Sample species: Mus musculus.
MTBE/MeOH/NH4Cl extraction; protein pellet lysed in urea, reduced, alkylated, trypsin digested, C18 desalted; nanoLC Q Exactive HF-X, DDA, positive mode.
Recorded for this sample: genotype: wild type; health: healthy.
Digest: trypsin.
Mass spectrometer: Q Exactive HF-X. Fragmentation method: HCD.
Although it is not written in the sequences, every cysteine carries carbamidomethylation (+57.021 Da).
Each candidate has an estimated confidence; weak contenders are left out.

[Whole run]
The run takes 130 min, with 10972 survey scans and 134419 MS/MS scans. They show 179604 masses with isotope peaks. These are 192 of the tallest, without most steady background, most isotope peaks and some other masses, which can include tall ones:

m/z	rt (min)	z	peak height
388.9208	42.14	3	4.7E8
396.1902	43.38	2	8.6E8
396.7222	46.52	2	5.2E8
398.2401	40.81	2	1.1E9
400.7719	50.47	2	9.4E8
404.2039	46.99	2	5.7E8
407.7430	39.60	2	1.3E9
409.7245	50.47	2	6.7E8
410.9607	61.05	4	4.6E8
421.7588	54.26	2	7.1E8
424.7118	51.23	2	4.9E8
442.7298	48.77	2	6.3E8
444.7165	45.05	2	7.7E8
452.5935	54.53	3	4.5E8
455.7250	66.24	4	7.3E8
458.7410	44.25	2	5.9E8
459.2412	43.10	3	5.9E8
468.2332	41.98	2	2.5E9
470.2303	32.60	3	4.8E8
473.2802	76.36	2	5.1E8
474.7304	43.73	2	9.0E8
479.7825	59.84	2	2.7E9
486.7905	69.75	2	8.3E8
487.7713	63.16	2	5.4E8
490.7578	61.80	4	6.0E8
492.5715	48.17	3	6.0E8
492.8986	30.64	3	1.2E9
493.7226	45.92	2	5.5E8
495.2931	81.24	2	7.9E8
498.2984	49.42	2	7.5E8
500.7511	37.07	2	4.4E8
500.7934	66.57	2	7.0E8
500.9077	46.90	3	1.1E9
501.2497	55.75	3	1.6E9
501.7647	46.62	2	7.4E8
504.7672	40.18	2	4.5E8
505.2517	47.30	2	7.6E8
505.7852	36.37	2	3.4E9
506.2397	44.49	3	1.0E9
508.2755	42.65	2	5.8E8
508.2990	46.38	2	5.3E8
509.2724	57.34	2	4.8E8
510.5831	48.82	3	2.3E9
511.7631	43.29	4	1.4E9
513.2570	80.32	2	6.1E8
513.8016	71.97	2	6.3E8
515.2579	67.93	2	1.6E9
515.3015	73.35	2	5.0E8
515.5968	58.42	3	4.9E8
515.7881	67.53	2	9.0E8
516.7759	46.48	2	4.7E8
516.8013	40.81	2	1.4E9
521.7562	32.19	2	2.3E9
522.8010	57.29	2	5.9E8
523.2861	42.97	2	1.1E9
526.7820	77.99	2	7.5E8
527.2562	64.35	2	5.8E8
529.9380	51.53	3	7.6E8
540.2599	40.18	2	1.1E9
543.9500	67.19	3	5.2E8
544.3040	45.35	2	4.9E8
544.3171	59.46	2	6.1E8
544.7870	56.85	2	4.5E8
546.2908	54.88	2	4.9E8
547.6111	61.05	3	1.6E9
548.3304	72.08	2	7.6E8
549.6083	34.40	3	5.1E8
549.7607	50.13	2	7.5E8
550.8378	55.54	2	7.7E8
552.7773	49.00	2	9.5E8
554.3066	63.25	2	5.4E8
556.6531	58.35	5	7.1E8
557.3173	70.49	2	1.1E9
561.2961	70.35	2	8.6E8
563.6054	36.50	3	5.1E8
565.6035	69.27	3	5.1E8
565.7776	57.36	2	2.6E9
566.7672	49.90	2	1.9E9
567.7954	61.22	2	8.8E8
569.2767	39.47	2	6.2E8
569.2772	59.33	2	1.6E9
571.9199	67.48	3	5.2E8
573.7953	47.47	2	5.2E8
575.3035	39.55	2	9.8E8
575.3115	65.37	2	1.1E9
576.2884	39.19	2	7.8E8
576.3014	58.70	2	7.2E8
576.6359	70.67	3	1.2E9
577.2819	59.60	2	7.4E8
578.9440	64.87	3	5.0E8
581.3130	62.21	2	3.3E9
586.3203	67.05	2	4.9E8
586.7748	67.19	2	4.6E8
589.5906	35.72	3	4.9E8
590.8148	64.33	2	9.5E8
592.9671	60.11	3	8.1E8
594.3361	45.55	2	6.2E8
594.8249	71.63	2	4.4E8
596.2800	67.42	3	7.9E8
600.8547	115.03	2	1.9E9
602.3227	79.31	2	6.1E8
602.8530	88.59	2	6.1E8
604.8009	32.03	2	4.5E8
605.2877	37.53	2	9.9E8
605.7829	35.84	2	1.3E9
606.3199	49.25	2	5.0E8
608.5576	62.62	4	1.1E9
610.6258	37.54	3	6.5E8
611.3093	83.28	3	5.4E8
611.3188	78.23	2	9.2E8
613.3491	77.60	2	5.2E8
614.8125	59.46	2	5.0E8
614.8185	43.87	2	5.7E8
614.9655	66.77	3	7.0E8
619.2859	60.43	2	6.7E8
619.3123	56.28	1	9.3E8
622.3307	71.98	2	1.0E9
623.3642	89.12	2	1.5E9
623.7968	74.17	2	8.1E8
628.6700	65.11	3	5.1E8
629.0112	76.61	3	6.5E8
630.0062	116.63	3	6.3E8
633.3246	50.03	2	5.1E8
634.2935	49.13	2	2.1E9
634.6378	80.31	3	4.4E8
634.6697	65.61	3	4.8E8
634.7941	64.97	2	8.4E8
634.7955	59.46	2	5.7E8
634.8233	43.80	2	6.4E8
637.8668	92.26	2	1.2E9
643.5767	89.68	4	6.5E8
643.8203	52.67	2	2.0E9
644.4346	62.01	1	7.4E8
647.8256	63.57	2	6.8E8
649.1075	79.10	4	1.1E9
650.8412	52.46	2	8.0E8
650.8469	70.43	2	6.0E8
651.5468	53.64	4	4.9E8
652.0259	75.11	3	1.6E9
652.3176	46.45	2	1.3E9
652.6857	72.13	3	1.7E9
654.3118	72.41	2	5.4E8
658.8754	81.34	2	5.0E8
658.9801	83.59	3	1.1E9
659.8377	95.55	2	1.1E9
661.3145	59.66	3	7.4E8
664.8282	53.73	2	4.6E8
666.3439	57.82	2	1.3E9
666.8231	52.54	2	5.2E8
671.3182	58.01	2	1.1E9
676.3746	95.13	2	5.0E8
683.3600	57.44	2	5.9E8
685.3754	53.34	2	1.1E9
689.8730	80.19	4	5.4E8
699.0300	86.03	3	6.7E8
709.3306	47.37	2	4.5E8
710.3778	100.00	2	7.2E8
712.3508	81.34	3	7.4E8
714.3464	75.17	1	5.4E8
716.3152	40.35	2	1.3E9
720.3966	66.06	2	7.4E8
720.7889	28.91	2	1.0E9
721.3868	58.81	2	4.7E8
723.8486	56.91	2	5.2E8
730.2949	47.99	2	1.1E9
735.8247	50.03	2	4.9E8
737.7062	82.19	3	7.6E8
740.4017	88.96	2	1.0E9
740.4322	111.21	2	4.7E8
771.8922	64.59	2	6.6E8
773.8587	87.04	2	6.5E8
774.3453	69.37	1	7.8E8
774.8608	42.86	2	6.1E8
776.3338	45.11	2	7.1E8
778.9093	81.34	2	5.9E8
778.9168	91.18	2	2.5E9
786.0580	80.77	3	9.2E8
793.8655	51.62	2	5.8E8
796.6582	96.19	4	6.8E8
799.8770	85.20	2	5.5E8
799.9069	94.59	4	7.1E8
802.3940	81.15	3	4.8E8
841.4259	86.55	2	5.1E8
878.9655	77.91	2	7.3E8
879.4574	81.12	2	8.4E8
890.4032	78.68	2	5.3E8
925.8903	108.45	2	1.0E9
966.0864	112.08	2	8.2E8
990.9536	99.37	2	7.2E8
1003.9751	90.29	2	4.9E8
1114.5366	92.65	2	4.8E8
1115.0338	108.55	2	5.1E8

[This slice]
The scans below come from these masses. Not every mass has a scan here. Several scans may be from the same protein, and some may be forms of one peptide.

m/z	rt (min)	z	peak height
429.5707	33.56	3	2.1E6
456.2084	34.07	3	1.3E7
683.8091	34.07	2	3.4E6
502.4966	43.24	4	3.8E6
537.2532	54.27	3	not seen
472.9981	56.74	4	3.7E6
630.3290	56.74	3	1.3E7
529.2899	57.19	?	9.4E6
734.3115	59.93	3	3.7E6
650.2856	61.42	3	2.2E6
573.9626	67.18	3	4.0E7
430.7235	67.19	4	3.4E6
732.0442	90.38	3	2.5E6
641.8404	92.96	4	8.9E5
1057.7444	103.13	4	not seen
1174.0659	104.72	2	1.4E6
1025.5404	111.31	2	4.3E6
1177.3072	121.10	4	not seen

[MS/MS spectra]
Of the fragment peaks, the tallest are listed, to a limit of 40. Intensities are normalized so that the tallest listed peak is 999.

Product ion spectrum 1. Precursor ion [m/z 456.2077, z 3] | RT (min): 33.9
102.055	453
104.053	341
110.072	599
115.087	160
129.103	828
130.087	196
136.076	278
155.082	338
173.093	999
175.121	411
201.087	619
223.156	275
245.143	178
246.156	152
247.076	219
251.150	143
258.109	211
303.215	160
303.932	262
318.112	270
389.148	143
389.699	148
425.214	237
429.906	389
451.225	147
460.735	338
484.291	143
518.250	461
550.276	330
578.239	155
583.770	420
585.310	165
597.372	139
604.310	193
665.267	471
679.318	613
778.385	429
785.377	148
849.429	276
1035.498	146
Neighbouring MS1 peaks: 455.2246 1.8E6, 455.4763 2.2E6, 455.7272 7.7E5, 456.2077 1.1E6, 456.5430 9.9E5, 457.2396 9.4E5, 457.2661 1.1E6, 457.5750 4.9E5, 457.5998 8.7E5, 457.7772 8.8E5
Marked peaks: 102.06 is imm(E); 104.05 is imm(M); 173.09 is a2; 175.12 is y1; 201.09 is b2; 247.08 is int(MD); 258.11 is int(DAA); 303.22 is y2; 318.11 is int(MDA); 389.15 is int(MDAA); 389.70 is y6++; 425.21 is y7++; 460.74 is y8++; 518.25 is y9++; 550.28 is y4; 583.77 is y10++; 679.32 is y5; 778.39 is y6; 849.43 is y7; 1035.50 is y9
Candidate peptides:
1. AEMDAAVESCKR | 0.99

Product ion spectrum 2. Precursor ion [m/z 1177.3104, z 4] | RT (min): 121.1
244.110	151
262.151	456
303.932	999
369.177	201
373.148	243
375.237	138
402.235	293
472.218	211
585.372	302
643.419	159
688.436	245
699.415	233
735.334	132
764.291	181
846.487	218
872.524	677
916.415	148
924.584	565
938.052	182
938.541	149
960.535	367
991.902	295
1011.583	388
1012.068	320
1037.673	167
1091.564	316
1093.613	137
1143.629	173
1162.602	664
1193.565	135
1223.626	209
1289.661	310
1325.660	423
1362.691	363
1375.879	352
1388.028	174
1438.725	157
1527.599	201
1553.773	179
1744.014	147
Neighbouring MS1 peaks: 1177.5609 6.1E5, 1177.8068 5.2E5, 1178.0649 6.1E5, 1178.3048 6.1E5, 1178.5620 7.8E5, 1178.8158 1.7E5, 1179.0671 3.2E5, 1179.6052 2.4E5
Marked peaks: 369.18 is int(PAAE); 402.24 is y4; 643.42 is y6; 688.44 is y13++; 735.33 is b6; 764.29 is b12++; 872.52 is y17++; 924.58 is y9; 938.05 is y18++; 991.90 is b16++; 1011.58 is y19++; 1037.67 is y10; 1143.63 is y21++; 1223.63 is y22++; 1362.69 is y24++; 1375.88 is y13; 1527.60 is b12; 1744.01 is y17
Candidate peptides:
1. NSKFEECCQENTPMNIFMCTYFMPAAEPLQLPAIKLPTGK | 0.90

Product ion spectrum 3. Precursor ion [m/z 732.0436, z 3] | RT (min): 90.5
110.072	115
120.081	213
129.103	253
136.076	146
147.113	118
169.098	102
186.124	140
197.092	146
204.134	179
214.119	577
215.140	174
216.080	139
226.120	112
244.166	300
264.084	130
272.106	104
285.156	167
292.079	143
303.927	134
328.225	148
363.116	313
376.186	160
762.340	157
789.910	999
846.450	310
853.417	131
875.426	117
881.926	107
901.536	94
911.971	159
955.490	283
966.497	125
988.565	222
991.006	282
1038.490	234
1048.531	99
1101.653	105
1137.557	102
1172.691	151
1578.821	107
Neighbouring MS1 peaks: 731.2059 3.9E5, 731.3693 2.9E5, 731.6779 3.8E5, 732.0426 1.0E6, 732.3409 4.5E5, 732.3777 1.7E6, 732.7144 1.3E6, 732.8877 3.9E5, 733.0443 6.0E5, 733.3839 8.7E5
Marked peaks: 120.08 is imm(F); 129.10 is y1-H2O; 136.08 is imm(Y); 147.11 is y1; 186.12 is a2; 197.09 is b2-NH3; 204.13 is y2; 214.12 is b2; 226.12 is int(PQ); 285.16 is b3; 789.91 is y13++; 846.45 is y14++; 911.97 is y15++; 955.49 is y16++; 991.01 is y17++; 1578.82 is y13
Candidate peptides:
1. VNASMLPQYIDRPVCFVGK | 0.90
Likely co-fragmented peptide: CMALSTAILVGEAK (2+), giving 292.08 is b2; 363.12 is b3; 901.54 is y9; 988.57 is y10; 1101.65 is y11; 1172.69 is y12

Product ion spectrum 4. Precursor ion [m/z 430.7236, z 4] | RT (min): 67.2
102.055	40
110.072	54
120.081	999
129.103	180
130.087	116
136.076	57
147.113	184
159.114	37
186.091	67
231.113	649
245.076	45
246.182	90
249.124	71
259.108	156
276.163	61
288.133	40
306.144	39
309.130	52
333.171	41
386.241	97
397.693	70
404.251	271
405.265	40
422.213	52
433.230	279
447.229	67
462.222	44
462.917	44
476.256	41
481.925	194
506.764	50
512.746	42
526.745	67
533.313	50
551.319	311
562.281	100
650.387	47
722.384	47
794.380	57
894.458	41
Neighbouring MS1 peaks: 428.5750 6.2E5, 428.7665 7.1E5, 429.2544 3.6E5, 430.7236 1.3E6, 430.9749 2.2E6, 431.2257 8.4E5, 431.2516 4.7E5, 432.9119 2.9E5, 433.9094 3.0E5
Marked peaks: 102.06 is a1; 110.07 is imm(H); 120.08 is imm(F); 129.10 is y1-H2O; 130.09 is y1-NH3; 147.11 is y1; 245.08 is int(DE); 246.18 is y2; 249.12 is a2; 259.11 is b2-H2O; 276.16 is y5++; 306.14 is a3; 309.13 is int(GGGH); 386.24 is y4-H2O; 404.25 is y4; 462.22 is b9-H2O++; 462.92 is y13+++; 481.93 is y14+++; 526.75 is b10-H2O++; 533.31 is y5-H2O; 551.32 is y5; 650.39 is y6; 722.38 is y14++; 894.46 is y8
Candidate peptides:
1. EFGGGHIKDEVFGTVK | 0.99

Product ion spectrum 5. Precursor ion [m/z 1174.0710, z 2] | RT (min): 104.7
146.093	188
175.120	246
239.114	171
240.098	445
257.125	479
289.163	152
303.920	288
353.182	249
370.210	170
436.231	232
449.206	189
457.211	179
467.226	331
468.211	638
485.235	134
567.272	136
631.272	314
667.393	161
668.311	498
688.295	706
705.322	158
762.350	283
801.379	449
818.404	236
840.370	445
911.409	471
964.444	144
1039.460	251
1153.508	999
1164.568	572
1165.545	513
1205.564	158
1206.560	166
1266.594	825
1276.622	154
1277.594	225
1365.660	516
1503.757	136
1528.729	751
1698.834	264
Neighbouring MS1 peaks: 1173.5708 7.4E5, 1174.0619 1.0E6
Marked peaks: 175.12 is y1; 239.11 is b2-H2O; 240.10 is b2-NH3; 257.13 is b2; 289.16 is y2; 353.18 is b3-NH3; 370.21 is b3; 436.23 is y3; 449.21 is int(LDYG); 467.23 is b4-H2O; 468.21 is b4-NH3; 485.24 is b4; 567.27 is y4; 631.27 is b5-NH3; 688.30 is b6-NH3; 705.32 is b6; 801.38 is b7-NH3; 818.40 is b7; 840.37 is y7; 911.41 is y8; 964.44 is b8-NH3; 1039.46 is y9; 1153.51 is y10; 1164.57 is prec-H2O++; 1266.59 is y11; 1365.66 is y12; 1528.73 is y13; 1698.83 is y15
Candidate peptides:
1. QQLDYGIYVINQAGDTMFNR as its M+1 isotope | 0.99

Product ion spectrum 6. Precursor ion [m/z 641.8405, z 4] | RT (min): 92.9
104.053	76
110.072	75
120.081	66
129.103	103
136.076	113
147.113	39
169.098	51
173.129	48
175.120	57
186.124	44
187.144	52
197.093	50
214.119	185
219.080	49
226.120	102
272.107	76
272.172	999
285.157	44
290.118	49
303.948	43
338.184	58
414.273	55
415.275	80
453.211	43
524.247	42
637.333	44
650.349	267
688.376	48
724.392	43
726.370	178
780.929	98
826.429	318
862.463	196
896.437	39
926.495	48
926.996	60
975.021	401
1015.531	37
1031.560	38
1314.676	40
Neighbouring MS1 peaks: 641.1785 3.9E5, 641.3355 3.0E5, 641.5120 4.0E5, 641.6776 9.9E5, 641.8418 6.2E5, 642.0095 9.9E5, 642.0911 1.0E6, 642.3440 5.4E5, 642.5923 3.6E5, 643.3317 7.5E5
Against scan 3, this peptide measures about 370.22 Da heavier. Recurring here: scan 3's b2, b3 and y1. Moved by the same mass, divided by the ion's charge: scan 3's y13++ to 975.02 (y16++ here), y14++ to 1031.56 (y17++ here).
Marked peaks: 104.05 is imm(M); 120.08 is imm(F); 129.10 is y1-H2O; 136.08 is imm(Y); 147.11 is y1; 186.12 is a2; 197.09 is b2-NH3; 214.12 is b2; 272.11 is int(ASM-H2O); 285.16 is b3; 290.12 is int(ASM); 637.33 is prec-H2O++++; 650.35 is y16+++; 724.39 is y12++; 780.93 is y13++; 862.46 is y14++; 926.50 is y15++; 927.00 is y15++ isotope; 975.02 is y16++; 1031.56 is y17++
Candidate peptides:
1. VNASMLPQYIDRPVCFVGKLEK | 0.90
Likely co-fragmented peptide: SLHDALCVLAQTVKDPR (3+), giving 175.12 is y1; 272.17 is y2; 338.18 is b3; 453.21 is b4; 524.25 is b5; 896.44 is b8

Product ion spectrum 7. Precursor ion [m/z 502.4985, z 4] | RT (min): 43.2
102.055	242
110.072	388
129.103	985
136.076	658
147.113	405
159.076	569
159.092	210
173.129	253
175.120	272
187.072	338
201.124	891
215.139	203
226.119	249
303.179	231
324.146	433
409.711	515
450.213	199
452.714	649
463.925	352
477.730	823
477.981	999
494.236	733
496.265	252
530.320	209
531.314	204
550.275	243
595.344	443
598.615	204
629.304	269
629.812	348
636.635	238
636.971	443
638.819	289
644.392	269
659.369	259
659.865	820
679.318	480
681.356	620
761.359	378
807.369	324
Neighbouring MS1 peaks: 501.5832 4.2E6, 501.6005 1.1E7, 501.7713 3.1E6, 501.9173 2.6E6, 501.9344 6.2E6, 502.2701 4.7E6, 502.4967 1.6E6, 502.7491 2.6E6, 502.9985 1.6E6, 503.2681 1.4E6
Compared with scan 1, this peptide measures about 640.36 Da heavier. Shared peaks include scan 1's y1, y4 and y5.
Marked peaks: 102.06 is imm(E); 175.12 is y1; 477.73 is b9-H2O++; 550.28 is y4; 636.64 is y17+++; 636.97 is y17+++ isotope; 679.32 is y5; 761.36 is y6-NH3
Candidate peptides:
1. VPQSTKAEMDAAVESCKR | 0.60
2. something unlisted | 0.40

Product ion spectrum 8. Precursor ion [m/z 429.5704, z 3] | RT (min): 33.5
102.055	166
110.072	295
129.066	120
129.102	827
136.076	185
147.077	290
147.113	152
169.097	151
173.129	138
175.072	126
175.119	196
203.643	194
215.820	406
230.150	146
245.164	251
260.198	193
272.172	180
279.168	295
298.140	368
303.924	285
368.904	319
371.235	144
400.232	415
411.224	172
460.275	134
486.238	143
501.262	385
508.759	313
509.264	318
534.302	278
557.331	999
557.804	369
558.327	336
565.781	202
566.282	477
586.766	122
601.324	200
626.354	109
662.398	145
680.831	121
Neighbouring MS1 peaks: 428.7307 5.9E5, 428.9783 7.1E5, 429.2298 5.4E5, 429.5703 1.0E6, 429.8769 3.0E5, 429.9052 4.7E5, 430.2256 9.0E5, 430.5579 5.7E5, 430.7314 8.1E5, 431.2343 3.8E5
Marked peaks: 102.06 is imm(E); 129.10 is y1-H2O; 147.11 is y1; 230.15 is b2; 260.20 is y2; 279.17 is y5++; 298.14 is int(PAE); 371.24 is y3-H2O; 411.22 is b4-NH3; 460.28 is y4; 557.33 is y5; 626.35 is y6-H2O
Candidate peptides:
1. TKTPNTSPAELK | 0.90

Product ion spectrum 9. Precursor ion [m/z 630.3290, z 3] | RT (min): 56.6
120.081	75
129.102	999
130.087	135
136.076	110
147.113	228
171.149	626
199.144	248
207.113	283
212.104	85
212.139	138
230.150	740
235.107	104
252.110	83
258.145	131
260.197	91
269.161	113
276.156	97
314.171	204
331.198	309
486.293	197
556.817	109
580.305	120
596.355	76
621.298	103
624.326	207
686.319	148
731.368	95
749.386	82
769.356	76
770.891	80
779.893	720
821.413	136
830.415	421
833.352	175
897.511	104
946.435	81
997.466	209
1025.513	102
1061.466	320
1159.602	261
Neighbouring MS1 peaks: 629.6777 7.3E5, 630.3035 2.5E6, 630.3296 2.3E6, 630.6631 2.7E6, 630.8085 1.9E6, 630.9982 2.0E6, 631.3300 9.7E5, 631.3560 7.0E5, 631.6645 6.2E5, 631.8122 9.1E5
Compared with scan 8, this peptide measures about 602.28 Da heavier. The peaks in common include that scan's b2 and y1. Shifted by that mass, divided by the ion's charge: that scan's y5 to 1159.60 (y10 here), y5++ to 580.31 (y10++ here).
Marked peaks: 129.10 is y1-H2O; 130.09 is y1-NH3; 147.11 is y1; 212.10 is int(PN); 212.14 is b2-H2O; 230.15 is b2; 258.15 is y2-H2O; 276.16 is y2; 314.17 is b3-NH3; 331.20 is b3; 580.31 is y10++; 621.30 is y5; 624.33 is prec-H2O+++; 731.37 is y13++; 749.39 is y6; 770.89 is y14-H2O++; 779.89 is y14++; 821.41 is y15-H2O++; 830.42 is y15++; 1159.60 is y10
Candidate peptides:
1. TKTPNTSPAELKDMVEK | 0.99

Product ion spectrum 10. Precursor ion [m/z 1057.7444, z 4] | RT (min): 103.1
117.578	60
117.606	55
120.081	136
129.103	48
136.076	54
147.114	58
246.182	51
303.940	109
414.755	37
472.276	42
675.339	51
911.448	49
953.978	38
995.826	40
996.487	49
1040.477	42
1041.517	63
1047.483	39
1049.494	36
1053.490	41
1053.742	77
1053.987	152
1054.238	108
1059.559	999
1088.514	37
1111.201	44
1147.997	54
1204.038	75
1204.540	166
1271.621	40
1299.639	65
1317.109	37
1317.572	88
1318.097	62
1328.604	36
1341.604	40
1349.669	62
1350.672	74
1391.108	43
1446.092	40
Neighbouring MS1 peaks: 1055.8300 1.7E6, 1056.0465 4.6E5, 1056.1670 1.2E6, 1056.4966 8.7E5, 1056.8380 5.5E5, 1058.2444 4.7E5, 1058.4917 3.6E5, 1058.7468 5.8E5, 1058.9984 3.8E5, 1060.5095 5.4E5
Marked peaks: 120.08 is imm(F); 129.10 is y1-H2O; 136.08 is imm(Y); 147.11 is y1; 246.18 is y2; 414.76 is y7++; 472.28 is y4; 675.34 is y12++; 911.45 is y16++; 1041.52 is y18++; 1053.49 is prec-NH3++++; 1053.74 is prec-NH3++++ isotope; 1053.99 is prec-NH3++++ 2nd isotope; 1054.24 is prec-NH3++++ 3rd isotope; 1204.04 is b22++; 1204.54 is b22++ isotope; 1349.67 is y12; 1350.67 is y12 isotope
Candidate peptides:
1. ACADGGANHLYDLTEGERESFLPEFVSGDFDSIRPEVK | 0.60
2. something unlisted | 0.40

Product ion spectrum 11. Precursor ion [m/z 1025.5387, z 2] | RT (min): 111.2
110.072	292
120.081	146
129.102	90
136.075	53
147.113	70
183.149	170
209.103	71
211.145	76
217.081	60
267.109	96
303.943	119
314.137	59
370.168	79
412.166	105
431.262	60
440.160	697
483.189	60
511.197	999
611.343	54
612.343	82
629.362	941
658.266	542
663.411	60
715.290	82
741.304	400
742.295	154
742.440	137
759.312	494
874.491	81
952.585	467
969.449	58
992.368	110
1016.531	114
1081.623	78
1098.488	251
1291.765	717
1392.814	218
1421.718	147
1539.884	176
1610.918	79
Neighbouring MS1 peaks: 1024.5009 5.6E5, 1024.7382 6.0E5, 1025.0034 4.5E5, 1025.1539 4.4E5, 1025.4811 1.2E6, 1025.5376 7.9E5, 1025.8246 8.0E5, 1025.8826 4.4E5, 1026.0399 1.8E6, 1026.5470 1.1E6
Marked peaks: 110.07 is imm(H); 120.08 is imm(F); 129.10 is y1-H2O; 147.11 is y1; 183.15 is int(PL-CO); 209.10 is int(HA); 211.15 is int(PL); 267.11 is int(EH); 412.17 is a3; 431.26 is y4; 440.16 is b3; 511.20 is b4; 629.36 is y6; 658.27 is b5; 663.41 is int(PLEPLL); 741.30 is b6-H2O; 742.44 is y7; 759.31 is b6; 874.49 is y16++; 952.59 is y9; 969.45 is b8; 1016.53 is prec-H2O++; 1081.62 is y10; 1098.49 is b9; 1291.77 is y12; 1392.81 is y13; 1421.72 is b12; 1539.88 is y14; 1610.92 is y15
Candidate peptides:
1. (+42.01)-MEHAFTPLEPLLPTGNLK | 0.99

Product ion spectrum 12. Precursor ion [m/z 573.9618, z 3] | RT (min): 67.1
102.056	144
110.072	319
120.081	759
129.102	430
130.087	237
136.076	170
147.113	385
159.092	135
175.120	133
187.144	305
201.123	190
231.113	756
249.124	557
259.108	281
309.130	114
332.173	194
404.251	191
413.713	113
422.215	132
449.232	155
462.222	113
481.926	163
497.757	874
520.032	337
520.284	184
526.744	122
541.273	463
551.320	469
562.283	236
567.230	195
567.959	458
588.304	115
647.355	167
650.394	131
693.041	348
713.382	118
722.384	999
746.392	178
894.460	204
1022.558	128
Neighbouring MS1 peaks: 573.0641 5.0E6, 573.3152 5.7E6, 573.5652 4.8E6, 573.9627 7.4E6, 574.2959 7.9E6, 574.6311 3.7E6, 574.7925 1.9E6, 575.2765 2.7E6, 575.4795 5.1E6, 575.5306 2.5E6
Same neutral mass as scan 4, at another charge and at about the same time. Recurring here: that scan's y1, y4, y5, y6, y8, y14++ and y14+++.
Marked peaks: 102.06 is a1; 110.07 is imm(H); 120.08 is imm(F); 129.10 is y1-H2O; 130.09 is y1-NH3; 147.11 is y1; 201.12 is int(TV); 249.12 is a2; 259.11 is b2-H2O; 309.13 is int(GGGH); 404.25 is y4; 413.71 is b8++; 462.22 is b9-H2O++; 481.93 is y14+++; 526.74 is b10-H2O++; 551.32 is y5; 567.23 is b6-H2O; 567.96 is prec-H2O+++; 650.39 is y6; 713.38 is y14-H2O++; 722.38 is y14++; 894.46 is y8; 1022.56 is y9
Candidate peptides:
1. EFGGGHIKDEVFGTVK | 0.90

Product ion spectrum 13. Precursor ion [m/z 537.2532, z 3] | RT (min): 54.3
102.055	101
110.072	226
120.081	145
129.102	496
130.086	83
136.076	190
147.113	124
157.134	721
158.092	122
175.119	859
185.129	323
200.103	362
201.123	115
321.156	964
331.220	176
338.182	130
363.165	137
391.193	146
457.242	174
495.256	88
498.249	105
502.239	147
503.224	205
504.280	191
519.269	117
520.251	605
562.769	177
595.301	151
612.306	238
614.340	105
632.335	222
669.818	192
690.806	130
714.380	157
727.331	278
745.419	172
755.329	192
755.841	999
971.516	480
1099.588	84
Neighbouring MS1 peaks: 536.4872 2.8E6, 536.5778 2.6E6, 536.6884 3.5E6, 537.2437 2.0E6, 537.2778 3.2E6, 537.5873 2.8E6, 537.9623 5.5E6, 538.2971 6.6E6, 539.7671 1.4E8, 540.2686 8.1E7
Marked peaks: 102.06 is imm(E); 120.08 is imm(F); 129.10 is a2; 158.09 is y1-NH3; 175.12 is y1; 331.22 is y2; 498.25 is y8++; 562.77 is y9++; 612.31 is y10++; 669.82 is y11++; 727.33 is y12++; 755.84 is y13++
Candidate peptides:
1. VGDDVEFEVSSDRR | 0.99

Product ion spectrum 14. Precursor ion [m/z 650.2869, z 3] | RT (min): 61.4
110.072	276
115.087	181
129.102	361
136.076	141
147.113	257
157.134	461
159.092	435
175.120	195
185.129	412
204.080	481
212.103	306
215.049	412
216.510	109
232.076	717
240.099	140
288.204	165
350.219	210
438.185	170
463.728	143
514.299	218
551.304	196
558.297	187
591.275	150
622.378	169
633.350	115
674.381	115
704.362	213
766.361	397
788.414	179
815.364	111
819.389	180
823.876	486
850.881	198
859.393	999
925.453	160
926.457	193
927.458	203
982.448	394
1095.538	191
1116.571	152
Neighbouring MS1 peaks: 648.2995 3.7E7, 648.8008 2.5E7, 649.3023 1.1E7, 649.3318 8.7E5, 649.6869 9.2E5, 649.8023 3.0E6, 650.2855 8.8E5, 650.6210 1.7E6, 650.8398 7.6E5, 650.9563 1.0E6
Marked peaks: 110.07 is imm(H); 136.08 is imm(Y); 175.12 is y1; 204.08 is a2; 232.08 is b2; 591.28 is y5; 704.36 is y6; 766.36 is y14++; 815.36 is y15-NH3++; 819.39 is y7; 823.88 is y15++; 850.88 is y16-NH3++; 859.39 is y16++; 982.45 is y8; 1095.54 is y9
Candidate peptides:
1. ACADGGANHLYDLTEGER | 0.99

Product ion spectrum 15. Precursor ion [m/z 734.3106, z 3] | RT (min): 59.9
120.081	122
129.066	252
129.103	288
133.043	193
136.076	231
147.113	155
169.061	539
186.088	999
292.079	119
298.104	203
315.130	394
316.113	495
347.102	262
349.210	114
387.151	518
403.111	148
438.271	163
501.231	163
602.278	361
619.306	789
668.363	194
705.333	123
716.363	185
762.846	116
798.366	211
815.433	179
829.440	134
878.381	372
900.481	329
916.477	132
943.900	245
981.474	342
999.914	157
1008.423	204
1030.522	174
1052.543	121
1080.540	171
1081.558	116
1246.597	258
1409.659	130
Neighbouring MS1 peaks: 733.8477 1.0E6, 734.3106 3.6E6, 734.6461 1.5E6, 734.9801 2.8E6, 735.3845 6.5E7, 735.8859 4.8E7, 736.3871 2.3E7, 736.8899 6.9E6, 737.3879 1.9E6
Marked peaks: 120.08 is imm(F); 129.10 is y1-H2O; 133.04 is imm(C(cam)); 136.08 is imm(Y); 147.11 is y1; 169.06 is b2-NH3; 186.09 is b2; 292.08 is int(MC); 298.10 is b3-NH3; 315.13 is b3; 347.10 is int(CAD); 438.27 is y3; 668.36 is y5; 705.33 is y11++; 762.85 is y12++; 798.37 is y13++; 815.43 is y6; 878.38 is y14++; 916.48 is y7; 943.90 is y15++; 999.91 is y16-NH3++; 1008.42 is y16++; 1030.52 is y8; 1246.60 is y10; 1409.66 is y11
Candidate peptides:
1. GQEMCADYSENTFTEYKK | 0.99

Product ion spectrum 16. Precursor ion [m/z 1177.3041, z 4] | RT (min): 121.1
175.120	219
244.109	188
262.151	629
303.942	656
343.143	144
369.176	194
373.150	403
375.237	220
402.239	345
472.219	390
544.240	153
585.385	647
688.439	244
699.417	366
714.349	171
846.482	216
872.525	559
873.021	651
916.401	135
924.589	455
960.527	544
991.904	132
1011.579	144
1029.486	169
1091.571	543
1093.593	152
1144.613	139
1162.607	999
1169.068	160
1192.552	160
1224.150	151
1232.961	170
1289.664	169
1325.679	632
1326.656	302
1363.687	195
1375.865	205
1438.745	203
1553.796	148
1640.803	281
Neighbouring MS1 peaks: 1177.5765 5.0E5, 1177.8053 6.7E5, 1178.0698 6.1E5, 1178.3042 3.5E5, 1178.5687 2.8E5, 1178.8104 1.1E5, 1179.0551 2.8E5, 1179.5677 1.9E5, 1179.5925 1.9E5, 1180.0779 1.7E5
Same precursor as scan 2 and at about the same time. Shared peaks include that scan's b16++, y4, y9, y13, y13++, y17++ and y19++.
Marked peaks: 402.24 is y4; 688.44 is y13++; 872.53 is y17++; 873.02 is y17++ isotope; 924.59 is y9; 991.90 is b16++; 1011.58 is y19++; 1375.87 is y13
Candidate peptides:
1. NSKFEECCQENTPMNIFMCTYFMPAAEPLQLPAIKLPTGK | 0.60
2. something unlisted | 0.40

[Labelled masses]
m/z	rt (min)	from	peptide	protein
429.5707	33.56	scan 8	TKTPNTSPAELK	Gc
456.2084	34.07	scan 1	AEMDAAVESCKR	Aldh6a1
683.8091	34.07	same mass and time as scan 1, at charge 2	AEMDAAVESCKR	Aldh6a1
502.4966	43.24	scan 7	VPQSTKAEMDAAVESCKR (uncertain)	Aldh6a1, if the peptide is right
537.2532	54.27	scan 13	VGDDVEFEVSSDRR	Csde1
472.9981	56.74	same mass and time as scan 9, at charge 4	TKTPNTSPAELKDMVEK	Gc
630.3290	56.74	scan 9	TKTPNTSPAELKDMVEK	Gc
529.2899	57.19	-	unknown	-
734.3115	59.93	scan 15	GQEMCADYSENTFTEYKK	Gc
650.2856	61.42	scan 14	ACADGGANHLYDLTEGER	Tpk1
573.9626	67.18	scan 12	EFGGGHIKDEVFGTVK	Twf1
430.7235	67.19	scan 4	EFGGGHIKDEVFGTVK	Twf1
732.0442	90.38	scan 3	VNASMLPQYIDRPVCFVGK	Rpa3
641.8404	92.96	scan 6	VNASMLPQYIDRPVCFVGKLEK	Rpa3
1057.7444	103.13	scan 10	ACADGGANHLYDLTEGERESFLPEFVSGDFDSIRPEVK (uncertain)	Tpk1, if the peptide is right
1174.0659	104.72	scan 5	QQLDYGIYVINQAGDTMFNR as its M+1 isotope	B4galt1
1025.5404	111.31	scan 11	(+42.01)-MEHAFTPLEPLLPTGNLK	Tpk1
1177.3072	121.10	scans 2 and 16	NSKFEECCQENTPMNIFMCTYFMPAAEPLQLPAIKLPTGK	Gc

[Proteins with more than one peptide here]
- Scans 2, 8, 9 and 15: 4 peptides of Vitamin D-binding protein (Gc, P21614). These scans cover residues 293-332, 403-420 and 428-444 of its 476 residues. Scan 16 may belong here too.
- Scans 3 and 6: 2 peptides of Replication protein A 14 kDa subunit (Rpa3, Q9CQ71). These scans cover residues 12-33 of its 121 residues.
- Scans 11 and 14: 2 peptides of Thiamine pyrophosphokinase 1 (Tpk1, Q9R0M5). These scans cover residues 1-18 and 43-60 of its 243 residues. Scan 10 may belong here too.